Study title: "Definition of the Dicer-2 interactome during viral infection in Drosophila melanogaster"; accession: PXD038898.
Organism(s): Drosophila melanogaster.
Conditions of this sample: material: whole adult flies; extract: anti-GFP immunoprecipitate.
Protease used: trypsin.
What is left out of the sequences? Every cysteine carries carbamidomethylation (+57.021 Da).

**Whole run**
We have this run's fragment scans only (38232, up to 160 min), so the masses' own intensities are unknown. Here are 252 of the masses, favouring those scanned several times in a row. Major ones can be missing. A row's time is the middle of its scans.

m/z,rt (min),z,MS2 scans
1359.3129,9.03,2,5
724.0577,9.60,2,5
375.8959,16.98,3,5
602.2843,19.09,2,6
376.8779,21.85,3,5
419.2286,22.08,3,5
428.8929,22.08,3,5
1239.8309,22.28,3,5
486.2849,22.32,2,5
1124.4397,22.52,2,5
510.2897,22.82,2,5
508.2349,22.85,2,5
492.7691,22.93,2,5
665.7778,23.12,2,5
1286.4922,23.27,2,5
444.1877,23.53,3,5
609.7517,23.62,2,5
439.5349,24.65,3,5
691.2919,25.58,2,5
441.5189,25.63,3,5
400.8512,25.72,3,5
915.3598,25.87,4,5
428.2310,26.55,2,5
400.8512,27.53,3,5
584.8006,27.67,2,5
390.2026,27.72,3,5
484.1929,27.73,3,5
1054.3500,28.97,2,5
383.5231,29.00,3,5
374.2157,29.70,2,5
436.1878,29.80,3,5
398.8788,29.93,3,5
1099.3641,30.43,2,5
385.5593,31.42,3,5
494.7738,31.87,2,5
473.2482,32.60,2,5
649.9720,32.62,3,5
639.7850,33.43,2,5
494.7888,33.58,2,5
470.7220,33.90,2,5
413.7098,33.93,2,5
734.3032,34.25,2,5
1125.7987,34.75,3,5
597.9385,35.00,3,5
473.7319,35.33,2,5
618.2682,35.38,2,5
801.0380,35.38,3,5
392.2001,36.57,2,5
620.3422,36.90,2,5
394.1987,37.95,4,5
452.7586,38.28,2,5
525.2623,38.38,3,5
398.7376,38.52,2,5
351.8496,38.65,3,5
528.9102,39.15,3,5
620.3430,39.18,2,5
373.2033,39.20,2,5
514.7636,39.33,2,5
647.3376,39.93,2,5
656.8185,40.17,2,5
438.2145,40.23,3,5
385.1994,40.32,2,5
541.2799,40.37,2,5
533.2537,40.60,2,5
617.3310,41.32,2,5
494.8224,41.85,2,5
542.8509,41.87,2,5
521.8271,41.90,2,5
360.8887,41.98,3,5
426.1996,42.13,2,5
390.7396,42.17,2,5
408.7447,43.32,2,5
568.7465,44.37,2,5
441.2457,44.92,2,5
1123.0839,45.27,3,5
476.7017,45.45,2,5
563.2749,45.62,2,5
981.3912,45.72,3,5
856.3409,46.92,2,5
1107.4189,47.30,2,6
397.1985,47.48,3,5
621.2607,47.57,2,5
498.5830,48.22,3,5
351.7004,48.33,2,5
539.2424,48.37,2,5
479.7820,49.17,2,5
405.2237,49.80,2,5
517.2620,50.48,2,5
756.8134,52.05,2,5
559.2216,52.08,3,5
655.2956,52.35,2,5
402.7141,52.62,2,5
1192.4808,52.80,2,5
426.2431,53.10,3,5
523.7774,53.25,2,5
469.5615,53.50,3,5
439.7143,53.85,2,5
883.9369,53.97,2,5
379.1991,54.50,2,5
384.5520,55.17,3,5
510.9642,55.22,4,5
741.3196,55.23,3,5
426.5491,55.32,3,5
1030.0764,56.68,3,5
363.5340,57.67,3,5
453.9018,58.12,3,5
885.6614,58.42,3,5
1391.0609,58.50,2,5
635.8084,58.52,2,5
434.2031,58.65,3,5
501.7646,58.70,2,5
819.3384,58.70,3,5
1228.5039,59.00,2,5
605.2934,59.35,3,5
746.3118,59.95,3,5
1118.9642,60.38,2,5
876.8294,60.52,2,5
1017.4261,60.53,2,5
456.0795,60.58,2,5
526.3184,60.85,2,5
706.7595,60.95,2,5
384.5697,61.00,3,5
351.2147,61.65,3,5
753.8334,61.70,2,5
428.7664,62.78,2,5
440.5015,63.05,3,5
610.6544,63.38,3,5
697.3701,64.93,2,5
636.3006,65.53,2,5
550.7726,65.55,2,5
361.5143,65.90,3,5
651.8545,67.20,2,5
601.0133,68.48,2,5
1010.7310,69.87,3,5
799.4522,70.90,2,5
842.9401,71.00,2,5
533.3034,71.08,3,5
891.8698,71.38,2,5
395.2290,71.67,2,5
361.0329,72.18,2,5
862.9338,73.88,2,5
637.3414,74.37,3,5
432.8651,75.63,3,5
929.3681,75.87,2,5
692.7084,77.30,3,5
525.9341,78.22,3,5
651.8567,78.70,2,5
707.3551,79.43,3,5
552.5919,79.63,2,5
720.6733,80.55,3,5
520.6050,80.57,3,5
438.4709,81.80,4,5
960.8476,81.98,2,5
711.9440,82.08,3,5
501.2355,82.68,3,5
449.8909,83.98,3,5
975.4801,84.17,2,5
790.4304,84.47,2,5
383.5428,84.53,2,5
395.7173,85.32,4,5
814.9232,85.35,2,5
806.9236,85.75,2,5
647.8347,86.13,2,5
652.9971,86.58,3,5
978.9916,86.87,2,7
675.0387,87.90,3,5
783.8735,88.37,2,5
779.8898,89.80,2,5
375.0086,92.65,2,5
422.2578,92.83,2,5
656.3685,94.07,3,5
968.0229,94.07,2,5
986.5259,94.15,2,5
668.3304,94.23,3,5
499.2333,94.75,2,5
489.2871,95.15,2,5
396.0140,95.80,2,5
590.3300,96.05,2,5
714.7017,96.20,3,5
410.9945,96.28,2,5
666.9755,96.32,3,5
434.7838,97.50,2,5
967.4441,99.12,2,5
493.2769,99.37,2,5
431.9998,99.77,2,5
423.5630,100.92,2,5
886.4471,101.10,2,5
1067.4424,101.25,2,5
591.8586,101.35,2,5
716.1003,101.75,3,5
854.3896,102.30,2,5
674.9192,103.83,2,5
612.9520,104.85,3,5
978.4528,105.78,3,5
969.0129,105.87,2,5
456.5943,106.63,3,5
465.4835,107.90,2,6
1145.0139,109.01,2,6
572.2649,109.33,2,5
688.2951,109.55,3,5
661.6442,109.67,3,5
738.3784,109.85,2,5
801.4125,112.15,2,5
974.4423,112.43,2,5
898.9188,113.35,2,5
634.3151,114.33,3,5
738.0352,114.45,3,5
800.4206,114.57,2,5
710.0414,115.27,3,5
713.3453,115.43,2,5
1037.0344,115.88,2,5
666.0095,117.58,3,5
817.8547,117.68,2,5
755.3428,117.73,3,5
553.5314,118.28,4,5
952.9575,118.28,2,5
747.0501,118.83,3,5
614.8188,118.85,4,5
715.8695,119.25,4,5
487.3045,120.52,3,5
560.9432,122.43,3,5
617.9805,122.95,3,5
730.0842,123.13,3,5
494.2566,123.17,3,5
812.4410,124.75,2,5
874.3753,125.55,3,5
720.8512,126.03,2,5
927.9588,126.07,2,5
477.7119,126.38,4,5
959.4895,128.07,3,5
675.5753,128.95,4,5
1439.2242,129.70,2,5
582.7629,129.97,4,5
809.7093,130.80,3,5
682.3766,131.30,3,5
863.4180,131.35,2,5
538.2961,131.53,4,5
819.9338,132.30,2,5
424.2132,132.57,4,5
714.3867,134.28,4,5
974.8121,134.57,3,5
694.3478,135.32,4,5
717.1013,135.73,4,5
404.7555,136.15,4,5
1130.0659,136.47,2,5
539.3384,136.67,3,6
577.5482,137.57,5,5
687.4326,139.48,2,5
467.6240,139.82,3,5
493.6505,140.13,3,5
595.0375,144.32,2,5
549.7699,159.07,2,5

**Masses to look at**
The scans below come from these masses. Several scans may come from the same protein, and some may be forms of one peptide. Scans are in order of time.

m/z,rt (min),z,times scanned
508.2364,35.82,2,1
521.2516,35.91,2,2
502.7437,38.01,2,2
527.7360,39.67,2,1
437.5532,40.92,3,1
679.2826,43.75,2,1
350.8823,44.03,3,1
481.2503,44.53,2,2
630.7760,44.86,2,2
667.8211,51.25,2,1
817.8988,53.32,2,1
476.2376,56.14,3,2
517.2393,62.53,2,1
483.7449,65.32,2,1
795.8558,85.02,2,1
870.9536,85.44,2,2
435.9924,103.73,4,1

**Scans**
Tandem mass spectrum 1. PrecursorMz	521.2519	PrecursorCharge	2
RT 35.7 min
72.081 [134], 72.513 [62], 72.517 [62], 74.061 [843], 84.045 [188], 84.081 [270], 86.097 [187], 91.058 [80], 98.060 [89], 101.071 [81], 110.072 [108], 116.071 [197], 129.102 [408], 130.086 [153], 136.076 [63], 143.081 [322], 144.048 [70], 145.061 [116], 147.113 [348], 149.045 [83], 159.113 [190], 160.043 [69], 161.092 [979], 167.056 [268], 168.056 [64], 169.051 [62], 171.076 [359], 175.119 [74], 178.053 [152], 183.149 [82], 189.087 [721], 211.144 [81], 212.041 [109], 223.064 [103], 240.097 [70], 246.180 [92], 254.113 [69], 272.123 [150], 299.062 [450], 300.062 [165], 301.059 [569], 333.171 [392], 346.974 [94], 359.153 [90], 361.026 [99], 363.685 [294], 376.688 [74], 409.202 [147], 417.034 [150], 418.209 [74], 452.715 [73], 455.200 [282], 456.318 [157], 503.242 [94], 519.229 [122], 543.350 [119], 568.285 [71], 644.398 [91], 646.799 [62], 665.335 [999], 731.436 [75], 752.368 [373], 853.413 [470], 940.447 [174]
Annotation: no ion series assigned
Candidates: no confident match

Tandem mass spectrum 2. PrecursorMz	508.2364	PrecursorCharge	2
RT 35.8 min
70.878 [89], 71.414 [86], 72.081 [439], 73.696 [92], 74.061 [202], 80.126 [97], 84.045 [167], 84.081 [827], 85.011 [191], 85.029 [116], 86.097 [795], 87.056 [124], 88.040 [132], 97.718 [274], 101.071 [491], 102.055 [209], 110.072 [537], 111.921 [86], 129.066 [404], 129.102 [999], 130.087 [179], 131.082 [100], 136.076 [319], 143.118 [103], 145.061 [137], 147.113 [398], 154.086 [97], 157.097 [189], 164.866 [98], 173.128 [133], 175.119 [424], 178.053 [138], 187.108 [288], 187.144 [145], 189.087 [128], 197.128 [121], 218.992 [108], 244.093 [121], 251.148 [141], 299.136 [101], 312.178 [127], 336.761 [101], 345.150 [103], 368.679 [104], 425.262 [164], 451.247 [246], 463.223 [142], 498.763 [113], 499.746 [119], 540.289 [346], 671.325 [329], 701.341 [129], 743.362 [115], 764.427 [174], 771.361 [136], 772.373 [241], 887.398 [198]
Annotation: 175.119 y1; 312.178 y2; 425.262 y3; 540.289 y4; 671.325 y5; 772.373 y6; 887.398 y7; 129.066 b2; 244.093 b3; 101.071 a2; 74.061 Imm-T; 86.097 Imm-L/I; 88.040 Imm-D; 110.072 Imm-H
Candidates:
1. GADTMDIHR (near certain)
Protein: GH11935p (Ostgamma, Q8SY53)

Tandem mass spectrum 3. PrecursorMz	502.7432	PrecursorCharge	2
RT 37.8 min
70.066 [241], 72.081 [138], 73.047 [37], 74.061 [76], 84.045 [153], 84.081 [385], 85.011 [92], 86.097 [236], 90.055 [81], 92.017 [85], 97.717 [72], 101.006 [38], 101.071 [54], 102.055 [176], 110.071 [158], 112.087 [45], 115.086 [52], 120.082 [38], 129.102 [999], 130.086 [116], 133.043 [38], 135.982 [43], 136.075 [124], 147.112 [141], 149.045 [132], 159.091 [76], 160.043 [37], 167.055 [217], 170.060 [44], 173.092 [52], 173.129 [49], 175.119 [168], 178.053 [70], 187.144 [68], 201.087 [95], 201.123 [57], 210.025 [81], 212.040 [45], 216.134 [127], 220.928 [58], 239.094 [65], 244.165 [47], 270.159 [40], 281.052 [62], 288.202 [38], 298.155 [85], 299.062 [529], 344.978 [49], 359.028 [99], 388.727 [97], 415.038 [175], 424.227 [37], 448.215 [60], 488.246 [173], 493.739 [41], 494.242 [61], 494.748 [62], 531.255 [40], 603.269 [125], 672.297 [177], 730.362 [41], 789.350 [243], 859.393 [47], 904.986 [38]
Annotation: 175.119 y1; 488.246 y4; 603.269 y5; 789.350 y6; 216.134 b2; 493.739 prec-H2O^2+; 70.066 Imm-P; 84.045 Imm-E-H2O; 84.081 Imm-K-NH3; 102.055 Imm-E; 112.087 Imm-R-NH3; 159.091 Imm-W
Candidates:
1. SKWDSPER (very likely)
Protein: RE68879p (Dmel\CG17168, Q9W5Q1)

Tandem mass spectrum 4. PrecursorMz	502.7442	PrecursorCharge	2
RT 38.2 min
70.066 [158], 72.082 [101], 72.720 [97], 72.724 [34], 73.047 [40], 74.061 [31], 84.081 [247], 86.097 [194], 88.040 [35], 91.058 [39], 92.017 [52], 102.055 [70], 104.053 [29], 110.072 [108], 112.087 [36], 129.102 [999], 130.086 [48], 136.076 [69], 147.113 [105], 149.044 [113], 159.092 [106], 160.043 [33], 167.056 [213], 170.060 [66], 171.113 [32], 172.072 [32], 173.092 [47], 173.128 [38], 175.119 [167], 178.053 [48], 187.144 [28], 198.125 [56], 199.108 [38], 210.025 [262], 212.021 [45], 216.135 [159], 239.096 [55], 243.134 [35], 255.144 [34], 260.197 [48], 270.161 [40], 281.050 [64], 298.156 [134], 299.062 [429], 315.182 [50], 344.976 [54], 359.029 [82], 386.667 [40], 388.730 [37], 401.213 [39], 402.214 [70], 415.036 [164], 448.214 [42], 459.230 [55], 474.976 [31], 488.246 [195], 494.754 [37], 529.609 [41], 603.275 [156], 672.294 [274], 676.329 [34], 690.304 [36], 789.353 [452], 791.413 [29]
The same precursor as scan 3 and at about the same time. The peaks in common include that scan's b2, y1, y4, y5 and y6.
Annotation: 175.119 y1; 401.213 y3; 488.246 y4; 603.275 y5; 789.353 y6; 459.230 y7^2+; 216.135 b2; 402.214 b3; 386.667 y6-NH3^2+; 198.125 b2-H2O; 199.108 b2-NH3; 70.066 Imm-P; 84.081 Imm-K-NH3; 88.040 Imm-D; 102.055 Imm-E; 112.087 Imm-R-NH3; 159.092 Imm-W
Candidates:
1. SKWDSPER (near certain)
Protein: RE68879p (Dmel\CG17168, Q9W5Q1)

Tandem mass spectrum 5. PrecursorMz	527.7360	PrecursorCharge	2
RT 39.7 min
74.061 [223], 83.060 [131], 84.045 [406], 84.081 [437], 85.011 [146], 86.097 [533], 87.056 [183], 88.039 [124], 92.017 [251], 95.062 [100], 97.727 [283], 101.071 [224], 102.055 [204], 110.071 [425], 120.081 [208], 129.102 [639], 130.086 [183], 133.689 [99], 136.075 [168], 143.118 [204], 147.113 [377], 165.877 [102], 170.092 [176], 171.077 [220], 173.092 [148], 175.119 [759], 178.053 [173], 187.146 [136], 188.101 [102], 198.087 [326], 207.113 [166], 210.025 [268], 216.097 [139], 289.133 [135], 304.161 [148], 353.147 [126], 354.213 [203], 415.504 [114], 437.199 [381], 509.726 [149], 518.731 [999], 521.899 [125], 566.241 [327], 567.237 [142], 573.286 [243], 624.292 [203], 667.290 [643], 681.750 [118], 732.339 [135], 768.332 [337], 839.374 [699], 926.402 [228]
Annotation: 175.119 y1; 437.199 y3; 566.241 y4; 667.290 y5; 768.332 y6; 839.374 y7; 926.402 y8; 216.097 b2; 289.133 y2-NH3; 198.087 b2-H2O; 101.071 a1; 188.101 a2; 518.731 prec-H2O^2+; 74.061 Imm-T; 84.045 Imm-E-H2O; 102.055 Imm-E
Candidates:
1. QSATTEMMR (near certain)
Protein: Twenty-four, isoform B (tyf, Q9W4M7)

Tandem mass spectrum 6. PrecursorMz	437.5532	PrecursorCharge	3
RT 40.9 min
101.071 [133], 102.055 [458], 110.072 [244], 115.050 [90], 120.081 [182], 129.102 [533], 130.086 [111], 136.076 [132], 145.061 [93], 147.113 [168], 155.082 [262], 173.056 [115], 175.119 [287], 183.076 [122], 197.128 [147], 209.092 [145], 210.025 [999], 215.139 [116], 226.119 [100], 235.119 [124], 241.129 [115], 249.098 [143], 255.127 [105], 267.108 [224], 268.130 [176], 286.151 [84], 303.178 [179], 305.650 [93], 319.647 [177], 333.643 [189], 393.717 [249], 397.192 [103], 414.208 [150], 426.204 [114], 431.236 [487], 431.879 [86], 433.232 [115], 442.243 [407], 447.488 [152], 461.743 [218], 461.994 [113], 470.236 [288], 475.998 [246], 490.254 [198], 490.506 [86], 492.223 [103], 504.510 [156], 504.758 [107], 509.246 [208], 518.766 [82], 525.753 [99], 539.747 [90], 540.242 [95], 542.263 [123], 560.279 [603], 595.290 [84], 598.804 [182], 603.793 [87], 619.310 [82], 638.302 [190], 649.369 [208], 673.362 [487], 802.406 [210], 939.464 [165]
Annotation: 175.119 y1; 303.178 y2; 431.236 y3; 560.279 y4; 673.362 y5; 802.406 y6; 939.464 y7; 470.236 y7^2+; 598.804 y9^2+; 509.246 b4; 255.127 b4^2+; 319.647 b5^2+; 286.151 y2-NH3; 414.208 y3-NH3; 542.263 y4-H2O; 525.753 y8-H2O^2+; 226.119 b2-NH3; 492.223 b4-NH3; 431.879 prec-NH3^3+; 101.071 Imm-Q; 102.055 Imm-E; 110.072 Imm-H
Candidates:
1. NKEHELEQQR (near certain)
Protein: RE68879p (Dmel\CG17168, Q9W5Q1)

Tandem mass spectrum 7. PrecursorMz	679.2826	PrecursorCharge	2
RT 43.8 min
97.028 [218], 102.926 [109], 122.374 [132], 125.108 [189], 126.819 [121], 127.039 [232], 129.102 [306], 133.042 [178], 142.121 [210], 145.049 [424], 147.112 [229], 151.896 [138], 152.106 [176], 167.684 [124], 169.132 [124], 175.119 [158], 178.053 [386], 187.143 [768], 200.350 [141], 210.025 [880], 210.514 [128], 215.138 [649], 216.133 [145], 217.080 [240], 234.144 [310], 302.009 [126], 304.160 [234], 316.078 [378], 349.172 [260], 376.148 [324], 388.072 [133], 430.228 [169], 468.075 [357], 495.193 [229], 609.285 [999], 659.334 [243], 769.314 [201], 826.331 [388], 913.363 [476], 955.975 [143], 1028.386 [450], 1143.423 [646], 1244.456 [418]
Annotation: 147.112 y1; 234.144 y2; 349.172 y3; 609.285 y5; 769.314 y6; 826.331 y7; 913.363 y8; 1028.386 y9; 1143.423 y10; 1244.456 y11; 215.138 b2; 129.102 y1-H2O; 216.133 y2-H2O; 187.143 a2; 217.080 internal TD; 376.148 internal PYD; 133.042 Imm-C(cam)
Candidates:
1. LTDDSGCPYDSK (near certain)
Protein: Uncharacterized protein, isoform E (Dmel\CG12814, A0A0B4KFK4)

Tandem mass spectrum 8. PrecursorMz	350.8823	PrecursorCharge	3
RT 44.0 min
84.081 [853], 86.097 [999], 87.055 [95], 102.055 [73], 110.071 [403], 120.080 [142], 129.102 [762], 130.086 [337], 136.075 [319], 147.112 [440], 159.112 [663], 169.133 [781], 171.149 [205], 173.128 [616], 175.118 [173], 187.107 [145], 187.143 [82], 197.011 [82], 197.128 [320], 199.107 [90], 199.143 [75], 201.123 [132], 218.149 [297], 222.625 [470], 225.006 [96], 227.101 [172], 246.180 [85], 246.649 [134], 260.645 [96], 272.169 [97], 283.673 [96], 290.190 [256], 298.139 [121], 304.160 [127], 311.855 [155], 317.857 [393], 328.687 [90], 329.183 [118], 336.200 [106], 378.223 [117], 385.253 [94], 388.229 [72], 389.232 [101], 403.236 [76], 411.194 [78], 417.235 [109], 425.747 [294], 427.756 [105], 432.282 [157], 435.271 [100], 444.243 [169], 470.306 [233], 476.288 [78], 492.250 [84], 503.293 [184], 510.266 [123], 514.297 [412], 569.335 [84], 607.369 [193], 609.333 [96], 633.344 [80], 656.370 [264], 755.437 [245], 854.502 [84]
Annotation: 147.112 y1; 246.180 y2; 173.128 y3^2+; 432.282 y4; 569.335 y5; 656.370 y6; 328.687 y6^2+; 755.437 y7; 378.223 y7^2+; 854.502 y8; 427.756 y8^2+; 476.288 y9^2+; 317.857 y9^3+; 197.128 b2; 129.102 y1-H2O; 130.086 y1-NH3; 169.133 a2; 411.194 internal VSHS; 84.081 Imm-K-NH3; 110.071 Imm-H
Candidates:
1. VPVVSHSVVK (near certain)
Protein: HL02234p (Vajk3, Q9V3Z9)

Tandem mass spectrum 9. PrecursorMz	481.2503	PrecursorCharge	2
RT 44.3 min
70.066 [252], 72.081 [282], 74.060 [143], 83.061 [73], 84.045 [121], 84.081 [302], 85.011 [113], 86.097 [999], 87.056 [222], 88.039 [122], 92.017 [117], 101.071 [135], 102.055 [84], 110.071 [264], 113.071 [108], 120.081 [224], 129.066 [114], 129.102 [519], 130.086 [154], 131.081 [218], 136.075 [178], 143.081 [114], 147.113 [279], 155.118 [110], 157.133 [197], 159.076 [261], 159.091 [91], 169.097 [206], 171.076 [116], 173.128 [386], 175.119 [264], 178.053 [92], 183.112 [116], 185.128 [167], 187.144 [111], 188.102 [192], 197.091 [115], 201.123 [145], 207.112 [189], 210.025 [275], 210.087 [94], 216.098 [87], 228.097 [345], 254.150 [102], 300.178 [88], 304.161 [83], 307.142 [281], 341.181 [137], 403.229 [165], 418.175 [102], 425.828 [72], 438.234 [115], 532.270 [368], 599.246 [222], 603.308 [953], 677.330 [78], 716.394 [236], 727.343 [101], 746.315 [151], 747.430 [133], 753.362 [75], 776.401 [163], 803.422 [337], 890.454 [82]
Annotation: 175.119 y1; 304.161 y2; 403.229 y3; 532.270 y4; 603.308 y5; 716.394 y6; 803.422 y7; 890.454 y8; 159.076 b2; 228.097 b3-H2O; 341.181 b4-H2O; 131.081 a2; 72.081 Imm-V; 84.045 Imm-E-H2O; 86.097 Imm-L/I; 102.055 Imm-E
Candidates:
1. ASSLAEVER (near certain)
Protein: Probable U2 small nuclear ribonucleoprotein A' (U2A, Q9V4Q8)

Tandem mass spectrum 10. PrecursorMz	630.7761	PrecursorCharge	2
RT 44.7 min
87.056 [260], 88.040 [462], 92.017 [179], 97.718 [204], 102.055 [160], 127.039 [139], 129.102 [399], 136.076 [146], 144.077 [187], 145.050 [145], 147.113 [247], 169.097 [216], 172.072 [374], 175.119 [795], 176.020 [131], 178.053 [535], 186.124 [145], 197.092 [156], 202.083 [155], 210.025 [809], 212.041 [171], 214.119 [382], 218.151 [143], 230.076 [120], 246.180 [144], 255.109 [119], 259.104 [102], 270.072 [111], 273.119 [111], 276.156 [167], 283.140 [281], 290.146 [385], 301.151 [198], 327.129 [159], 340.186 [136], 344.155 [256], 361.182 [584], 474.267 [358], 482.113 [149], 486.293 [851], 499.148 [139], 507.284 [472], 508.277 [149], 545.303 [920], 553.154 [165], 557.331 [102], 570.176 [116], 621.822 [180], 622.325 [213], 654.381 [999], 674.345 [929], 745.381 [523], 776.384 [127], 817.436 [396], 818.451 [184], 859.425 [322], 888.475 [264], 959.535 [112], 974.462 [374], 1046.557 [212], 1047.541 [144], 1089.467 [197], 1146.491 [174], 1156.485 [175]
Annotation: 175.119 y1; 290.146 y2; 361.182 y3; 474.267 y4; 545.303 y5; 674.345 y6; 745.381 y7; 859.425 y8; 1146.491 y11; 172.072 b2; 273.119 y2-NH3; 344.155 y3-NH3; 270.072 b3-NH3; 570.176 b6-NH3; 87.056 a1; 144.077 a2; 259.104 a3; 88.040 Imm-D; 102.055 Imm-E
Candidates:
1. NGDDNAEAIADR (near certain)
Protein: Uncharacterized protein, isoform B (Dmel\CG9915, A8JV07)

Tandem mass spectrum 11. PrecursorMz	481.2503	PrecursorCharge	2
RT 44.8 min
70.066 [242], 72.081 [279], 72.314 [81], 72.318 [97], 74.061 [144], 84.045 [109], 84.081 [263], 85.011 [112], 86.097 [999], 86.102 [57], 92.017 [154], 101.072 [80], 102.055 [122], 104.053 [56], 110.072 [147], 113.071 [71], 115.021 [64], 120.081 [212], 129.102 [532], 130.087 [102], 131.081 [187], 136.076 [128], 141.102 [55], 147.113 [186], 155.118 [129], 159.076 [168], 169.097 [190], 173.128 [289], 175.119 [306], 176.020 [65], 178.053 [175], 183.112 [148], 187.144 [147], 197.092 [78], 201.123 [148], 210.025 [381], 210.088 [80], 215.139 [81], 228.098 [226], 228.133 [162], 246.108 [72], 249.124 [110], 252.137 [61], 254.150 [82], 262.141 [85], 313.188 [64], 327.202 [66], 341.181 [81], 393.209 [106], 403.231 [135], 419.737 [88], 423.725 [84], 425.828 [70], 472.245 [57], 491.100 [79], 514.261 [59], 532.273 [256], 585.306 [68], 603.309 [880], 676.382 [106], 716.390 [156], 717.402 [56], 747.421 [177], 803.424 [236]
Same precursor as scan 9. Shared peaks include that scan's b2, y1, y3, y4, y5, y6 and y7.
Annotation: 175.119 y1; 403.231 y3; 532.273 y4; 603.309 y5; 716.390 y6; 803.424 y7; 159.076 b2; 246.108 b3; 514.261 y4-H2O; 585.306 y5-H2O; 393.209 y7-H2O^2+; 228.098 b3-H2O; 341.181 b4-H2O; 131.081 a2; 472.245 prec-H2O^2+; 173.128 internal SL-CO; 183.112 internal SL-H2O; 201.123 internal SL; 72.081 Imm-V; 84.045 Imm-E-H2O; 86.097 Imm-L/I; 102.055 Imm-E
Candidates:
1. ASSLAEVER (near certain)
Protein: Probable U2 small nuclear ribonucleoprotein A' (U2A, Q9V4Q8)

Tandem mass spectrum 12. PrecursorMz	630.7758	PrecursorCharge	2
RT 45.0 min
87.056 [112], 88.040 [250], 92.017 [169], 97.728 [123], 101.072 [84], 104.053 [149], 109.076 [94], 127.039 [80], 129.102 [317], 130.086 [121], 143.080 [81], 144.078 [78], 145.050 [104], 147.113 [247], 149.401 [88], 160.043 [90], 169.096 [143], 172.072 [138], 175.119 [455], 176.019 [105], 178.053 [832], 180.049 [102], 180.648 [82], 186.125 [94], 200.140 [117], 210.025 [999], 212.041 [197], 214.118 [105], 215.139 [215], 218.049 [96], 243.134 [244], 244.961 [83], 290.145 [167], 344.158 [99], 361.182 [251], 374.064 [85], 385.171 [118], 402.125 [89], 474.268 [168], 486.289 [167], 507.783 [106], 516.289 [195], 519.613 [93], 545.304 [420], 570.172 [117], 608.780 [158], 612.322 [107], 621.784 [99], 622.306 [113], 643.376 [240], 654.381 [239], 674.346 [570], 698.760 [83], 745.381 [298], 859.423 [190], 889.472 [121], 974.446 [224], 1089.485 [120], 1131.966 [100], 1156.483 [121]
The same precursor as scan 10 and at about the same time. The peaks in common include that scan's y1, y2, y3, y4, y5, y6, y7 and y8.
Annotation: 175.119 y1; 290.145 y2; 361.182 y3; 474.268 y4; 545.304 y5; 674.346 y6; 745.381 y7; 859.423 y8; 974.446 y9; 1089.485 y10; 172.072 b2; 402.125 b4; 344.158 y3-NH3; 570.172 b6-NH3; 87.056 a1; 144.078 a2; 88.040 Imm-D
Candidates:
1. NGDDNAEAIADR (near certain)
Protein: Uncharacterized protein, isoform B (Dmel\CG9915, A8JV07)

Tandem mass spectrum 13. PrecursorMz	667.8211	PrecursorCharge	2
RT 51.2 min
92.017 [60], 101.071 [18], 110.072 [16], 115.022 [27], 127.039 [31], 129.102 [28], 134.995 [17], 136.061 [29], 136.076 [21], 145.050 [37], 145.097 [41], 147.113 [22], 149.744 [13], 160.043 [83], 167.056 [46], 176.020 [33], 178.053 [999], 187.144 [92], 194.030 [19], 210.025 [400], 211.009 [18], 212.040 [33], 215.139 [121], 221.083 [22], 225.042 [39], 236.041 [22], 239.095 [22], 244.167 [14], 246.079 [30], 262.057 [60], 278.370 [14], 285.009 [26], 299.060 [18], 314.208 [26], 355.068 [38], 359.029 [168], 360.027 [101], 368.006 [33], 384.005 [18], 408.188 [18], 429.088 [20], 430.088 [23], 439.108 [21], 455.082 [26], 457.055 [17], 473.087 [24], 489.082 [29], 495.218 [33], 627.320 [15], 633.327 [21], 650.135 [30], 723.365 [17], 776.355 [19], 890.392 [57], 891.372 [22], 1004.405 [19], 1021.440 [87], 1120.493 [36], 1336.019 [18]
Annotation: 776.355 y6; 890.392 y7; 1021.440 y8; 1120.493 y9; 215.139 b2; 314.208 b3; 1004.405 y8-NH3; 187.144 a2; 101.071 Imm-Q
Candidates:
1. TLVMNTEENQR (very likely)
Protein: FI18012p1 (Dmel\CG4984, E1JGK3)

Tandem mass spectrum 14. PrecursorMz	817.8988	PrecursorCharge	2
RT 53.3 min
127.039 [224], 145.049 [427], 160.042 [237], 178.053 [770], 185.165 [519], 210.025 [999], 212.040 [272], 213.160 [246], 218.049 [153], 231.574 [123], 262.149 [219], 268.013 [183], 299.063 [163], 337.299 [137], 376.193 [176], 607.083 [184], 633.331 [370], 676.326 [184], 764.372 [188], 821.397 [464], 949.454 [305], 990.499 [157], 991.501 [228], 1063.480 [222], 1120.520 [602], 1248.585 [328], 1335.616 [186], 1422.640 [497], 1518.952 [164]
Annotation: 262.149 y2; 376.193 y3; 633.331 y6; 764.372 y7; 821.397 y8; 949.454 y9; 1063.480 y10; 1120.520 y11; 1248.585 y13; 1335.616 y14; 1422.640 y15; 213.160 b2; 185.165 a2
Candidates:
1. IVSSGAGNQGMSAVNSR (near certain)
Protein: RE74585p (Dmel\CG9775, Q9VN39)

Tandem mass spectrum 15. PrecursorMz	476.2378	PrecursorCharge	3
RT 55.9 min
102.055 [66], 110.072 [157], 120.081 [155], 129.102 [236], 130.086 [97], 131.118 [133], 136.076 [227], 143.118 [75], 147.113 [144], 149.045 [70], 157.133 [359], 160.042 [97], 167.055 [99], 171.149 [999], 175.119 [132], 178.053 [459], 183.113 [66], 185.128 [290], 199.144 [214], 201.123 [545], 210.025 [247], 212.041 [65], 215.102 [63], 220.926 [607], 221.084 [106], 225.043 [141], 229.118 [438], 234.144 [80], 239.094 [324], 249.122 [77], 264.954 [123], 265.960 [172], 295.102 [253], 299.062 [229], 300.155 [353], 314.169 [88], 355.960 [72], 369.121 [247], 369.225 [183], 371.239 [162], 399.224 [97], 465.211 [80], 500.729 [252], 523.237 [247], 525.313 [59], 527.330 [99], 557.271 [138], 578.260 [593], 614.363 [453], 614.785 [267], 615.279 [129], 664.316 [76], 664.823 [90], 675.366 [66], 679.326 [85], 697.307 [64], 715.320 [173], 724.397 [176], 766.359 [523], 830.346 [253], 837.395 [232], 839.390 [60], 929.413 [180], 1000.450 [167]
Annotation: 147.113 y1; 234.144 y2; 578.260 y5; 715.320 y6; 830.346 y7; 929.413 y8; 465.211 y8^2+; 1000.450 y9; 500.729 y9^2+; 557.271 y10^2+; 614.785 y11^2+; 664.316 y12^2+; 199.144 b2; 314.169 b3; 129.102 y1-H2O; 130.086 y1-NH3; 697.307 y6-H2O; 171.149 a2; 300.155 internal DLA; 399.224 internal VDLA; 110.072 Imm-H; 664.823 y12^2+ isotope
Candidates:
1. VVDLAVDHPSCSK (near certain)
Protein: RE68879p (Dmel\CG17168, Q9W5Q1)

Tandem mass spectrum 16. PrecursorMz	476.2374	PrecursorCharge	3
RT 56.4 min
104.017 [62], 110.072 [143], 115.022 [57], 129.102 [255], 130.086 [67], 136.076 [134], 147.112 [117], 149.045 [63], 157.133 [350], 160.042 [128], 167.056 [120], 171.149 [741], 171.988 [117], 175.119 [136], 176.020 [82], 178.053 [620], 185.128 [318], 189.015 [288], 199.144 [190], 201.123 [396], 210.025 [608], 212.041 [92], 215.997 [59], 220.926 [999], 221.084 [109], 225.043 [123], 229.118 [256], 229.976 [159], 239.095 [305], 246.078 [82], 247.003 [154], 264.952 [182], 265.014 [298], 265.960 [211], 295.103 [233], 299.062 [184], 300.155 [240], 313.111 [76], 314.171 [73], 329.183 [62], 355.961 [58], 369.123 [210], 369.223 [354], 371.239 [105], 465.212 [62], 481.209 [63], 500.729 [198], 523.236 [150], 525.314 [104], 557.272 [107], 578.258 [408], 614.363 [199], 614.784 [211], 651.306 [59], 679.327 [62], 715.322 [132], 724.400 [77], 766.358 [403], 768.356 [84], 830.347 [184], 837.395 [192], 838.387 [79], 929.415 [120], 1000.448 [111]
The same precursor as scan 15 and at about the same time. Shared peaks include that scan's y6, y7, y8, y8^2+, y9, y9^2+, y10^2+ and y11^2+.
Annotation: 147.112 y1; 481.209 y4; 578.258 y5; 715.322 y6; 830.347 y7; 929.415 y8; 465.212 y8^2+; 1000.448 y9; 500.729 y9^2+; 557.272 y10^2+; 614.784 y11^2+; 199.144 b2; 314.171 b3; 129.102 y1-H2O; 130.086 y1-NH3; 171.149 a2; 300.155 internal DLA; 110.072 Imm-H
Candidates:
1. VVDLAVDHPSCSK (near certain)
Protein: RE68879p (Dmel\CG17168, Q9W5Q1)

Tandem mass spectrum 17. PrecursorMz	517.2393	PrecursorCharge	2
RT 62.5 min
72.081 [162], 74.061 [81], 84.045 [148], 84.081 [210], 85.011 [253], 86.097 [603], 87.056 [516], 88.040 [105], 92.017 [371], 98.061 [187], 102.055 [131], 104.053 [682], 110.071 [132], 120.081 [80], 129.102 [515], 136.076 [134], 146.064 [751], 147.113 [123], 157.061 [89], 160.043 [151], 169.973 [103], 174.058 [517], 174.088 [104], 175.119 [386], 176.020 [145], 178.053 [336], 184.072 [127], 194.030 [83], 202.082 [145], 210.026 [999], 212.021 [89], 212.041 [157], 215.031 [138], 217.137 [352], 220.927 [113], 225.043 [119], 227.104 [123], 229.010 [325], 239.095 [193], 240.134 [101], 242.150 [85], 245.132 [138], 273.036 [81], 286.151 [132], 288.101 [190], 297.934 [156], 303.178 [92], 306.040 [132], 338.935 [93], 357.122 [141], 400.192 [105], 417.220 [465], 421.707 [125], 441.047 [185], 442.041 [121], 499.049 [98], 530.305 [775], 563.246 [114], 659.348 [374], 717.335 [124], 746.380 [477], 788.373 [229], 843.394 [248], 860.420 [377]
Annotation: 175.119 y1; 303.178 y2; 417.220 y3; 530.305 y4; 659.348 y5; 746.380 y6; 860.420 y7; 174.058 b1; 288.101 b2; 286.151 y2-NH3; 400.192 y3-NH3; 843.394 y7-NH3; 421.707 y7-H2O^2+; 357.122 b3-H2O; 146.064 a1; 174.088 internal NS-CO; 184.072 internal NS-H2O; 202.082 internal NS; 84.045 Imm-E-H2O; 86.097 Imm-L/I; 87.056 Imm-N; 102.055 Imm-E; 104.053 Imm-M
Candidates:
1. [+42.0106]-MNSEINQR (near certain)
Protein: ATP-dependent 6-phosphofructokinase (Pfk, P52034)

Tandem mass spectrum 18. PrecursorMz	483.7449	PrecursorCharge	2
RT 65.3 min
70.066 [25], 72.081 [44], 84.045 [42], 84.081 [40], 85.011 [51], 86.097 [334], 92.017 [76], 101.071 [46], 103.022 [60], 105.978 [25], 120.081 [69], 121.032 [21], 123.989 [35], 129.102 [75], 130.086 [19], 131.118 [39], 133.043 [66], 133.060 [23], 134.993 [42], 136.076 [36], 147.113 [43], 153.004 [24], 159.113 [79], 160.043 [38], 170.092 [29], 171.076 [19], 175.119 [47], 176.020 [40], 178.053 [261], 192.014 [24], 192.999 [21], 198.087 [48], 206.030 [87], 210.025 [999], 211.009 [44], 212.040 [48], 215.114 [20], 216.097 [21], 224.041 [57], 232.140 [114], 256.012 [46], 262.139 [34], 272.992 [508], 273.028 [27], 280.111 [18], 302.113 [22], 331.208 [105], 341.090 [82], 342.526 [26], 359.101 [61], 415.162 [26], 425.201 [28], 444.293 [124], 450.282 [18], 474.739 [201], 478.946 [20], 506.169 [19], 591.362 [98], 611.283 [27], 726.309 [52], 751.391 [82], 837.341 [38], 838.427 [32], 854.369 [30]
Annotation: 175.119 y1; 232.140 y2; 331.208 y3; 444.293 y4; 591.362 y5; 751.391 y6; 838.427 y7; 216.097 b2; 215.114 y2-NH3; 198.087 b2-H2O; 359.101 b3-NH3; 506.169 b4-NH3; 101.071 a1; 474.739 prec-H2O^2+; 72.081 Imm-V; 84.045 Imm-Q-NH3; 86.097 Imm-L/I; 120.081 Imm-F; 133.043 Imm-C(cam)
Candidates:
1. QSCFLVGR (near certain)
Protein: RE68879p (Dmel\CG17168, Q9W5Q1)

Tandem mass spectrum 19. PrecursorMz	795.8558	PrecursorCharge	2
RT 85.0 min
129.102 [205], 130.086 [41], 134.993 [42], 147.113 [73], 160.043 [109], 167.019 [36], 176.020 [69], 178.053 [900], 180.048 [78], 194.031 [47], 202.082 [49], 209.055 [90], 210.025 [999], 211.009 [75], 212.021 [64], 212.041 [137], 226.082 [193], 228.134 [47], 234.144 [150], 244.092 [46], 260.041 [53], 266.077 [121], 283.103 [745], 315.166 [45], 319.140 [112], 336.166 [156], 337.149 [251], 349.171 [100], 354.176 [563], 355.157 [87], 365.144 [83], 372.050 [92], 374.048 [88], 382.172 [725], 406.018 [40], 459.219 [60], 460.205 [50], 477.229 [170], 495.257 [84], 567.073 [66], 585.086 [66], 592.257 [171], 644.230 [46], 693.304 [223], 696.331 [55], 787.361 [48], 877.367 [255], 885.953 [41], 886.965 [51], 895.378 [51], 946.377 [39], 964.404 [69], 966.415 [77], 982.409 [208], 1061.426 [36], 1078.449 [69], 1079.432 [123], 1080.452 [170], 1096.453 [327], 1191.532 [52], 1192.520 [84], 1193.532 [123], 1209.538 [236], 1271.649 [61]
Annotation: no ion series assigned
Candidates: no confident match

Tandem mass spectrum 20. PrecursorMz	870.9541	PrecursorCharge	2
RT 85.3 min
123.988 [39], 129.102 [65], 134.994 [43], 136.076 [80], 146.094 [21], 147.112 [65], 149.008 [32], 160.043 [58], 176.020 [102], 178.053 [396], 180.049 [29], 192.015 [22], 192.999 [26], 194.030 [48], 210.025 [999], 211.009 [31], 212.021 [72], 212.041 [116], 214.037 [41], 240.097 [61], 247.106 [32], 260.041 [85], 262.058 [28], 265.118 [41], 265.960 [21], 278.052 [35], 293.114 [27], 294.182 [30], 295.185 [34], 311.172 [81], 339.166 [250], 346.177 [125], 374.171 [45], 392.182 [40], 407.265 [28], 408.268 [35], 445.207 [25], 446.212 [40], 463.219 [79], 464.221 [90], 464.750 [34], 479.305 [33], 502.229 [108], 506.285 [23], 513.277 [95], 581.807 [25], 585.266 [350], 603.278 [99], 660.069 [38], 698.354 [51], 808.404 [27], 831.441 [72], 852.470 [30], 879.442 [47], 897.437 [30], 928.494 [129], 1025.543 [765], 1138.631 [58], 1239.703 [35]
Annotation: no ion series assigned
Candidates: not identified

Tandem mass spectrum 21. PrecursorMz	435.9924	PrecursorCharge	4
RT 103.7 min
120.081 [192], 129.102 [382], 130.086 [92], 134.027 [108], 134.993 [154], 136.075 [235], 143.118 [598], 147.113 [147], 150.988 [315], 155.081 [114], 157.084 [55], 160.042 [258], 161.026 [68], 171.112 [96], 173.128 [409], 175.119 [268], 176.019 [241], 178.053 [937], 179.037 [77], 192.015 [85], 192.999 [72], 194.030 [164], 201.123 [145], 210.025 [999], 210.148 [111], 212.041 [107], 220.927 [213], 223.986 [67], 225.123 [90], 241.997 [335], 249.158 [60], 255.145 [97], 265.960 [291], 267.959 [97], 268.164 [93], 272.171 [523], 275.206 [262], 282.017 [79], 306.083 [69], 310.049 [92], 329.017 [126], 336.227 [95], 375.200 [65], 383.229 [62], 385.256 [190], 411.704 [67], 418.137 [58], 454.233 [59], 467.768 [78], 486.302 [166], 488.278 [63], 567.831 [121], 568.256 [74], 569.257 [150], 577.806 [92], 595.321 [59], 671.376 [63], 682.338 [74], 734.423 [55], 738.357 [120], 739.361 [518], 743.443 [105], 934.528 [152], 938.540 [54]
Annotation: 175.119 y1; 272.171 y2; 385.256 y3; 486.302 y4; 671.376 b6; 577.806 b11^2+; 255.145 y2-NH3
Candidates:
1. KGEKDIPGLTDTTIPR (very likely)
Protein: Small ribosomal subunit protein eS6 (RpS6, P29327)

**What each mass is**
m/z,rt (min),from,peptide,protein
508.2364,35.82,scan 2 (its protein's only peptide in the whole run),GADTMDIHR,Ostgamma (rests on one peptide)
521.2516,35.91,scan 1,unknown,-
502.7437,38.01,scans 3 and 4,SKWDSPER,RE68879p (Q9W5Q1)
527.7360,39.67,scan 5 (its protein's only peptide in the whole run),QSATTEMMR,tyf (rests on one peptide)
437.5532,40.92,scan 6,NKEHELEQQR,RE68879p (Q9W5Q1)
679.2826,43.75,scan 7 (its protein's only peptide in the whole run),LTDDSGCPYDSK,"Uncharacterized protein, isoform E (A0A0B4KFK4) (rests on one peptide)"
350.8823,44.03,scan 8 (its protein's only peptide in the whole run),VPVVSHSVVK,Vajk3 (rests on one peptide)
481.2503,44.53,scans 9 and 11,ASSLAEVER,U2A
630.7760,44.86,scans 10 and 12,NGDDNAEAIADR,"Uncharacterized protein, isoform B (A8JV07)"
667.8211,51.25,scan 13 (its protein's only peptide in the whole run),TLVMNTEENQR,FI18012p1 (E1JGK3) (rests on one peptide)
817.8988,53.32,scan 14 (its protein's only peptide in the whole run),IVSSGAGNQGMSAVNSR,RE74585p (Q9VN39) (rests on one peptide)
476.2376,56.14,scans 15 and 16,VVDLAVDHPSCSK,RE68879p (Q9W5Q1)
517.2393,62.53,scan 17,[+42.0106]-MNSEINQR,Pfk
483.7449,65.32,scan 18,QSCFLVGR,RE68879p (Q9W5Q1)
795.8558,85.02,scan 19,unknown,-
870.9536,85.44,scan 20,unknown,-
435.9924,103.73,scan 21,KGEKDIPGLTDTTIPR,RpS6

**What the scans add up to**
- Scans 3, 4, 6, 15, 16 and 18: 4 peptides of RE68879p (Dmel\CG17168, Q9W5Q1). These scans cover residues 6-15, 100-107, 300-307 and 311-323 of its 421 residues.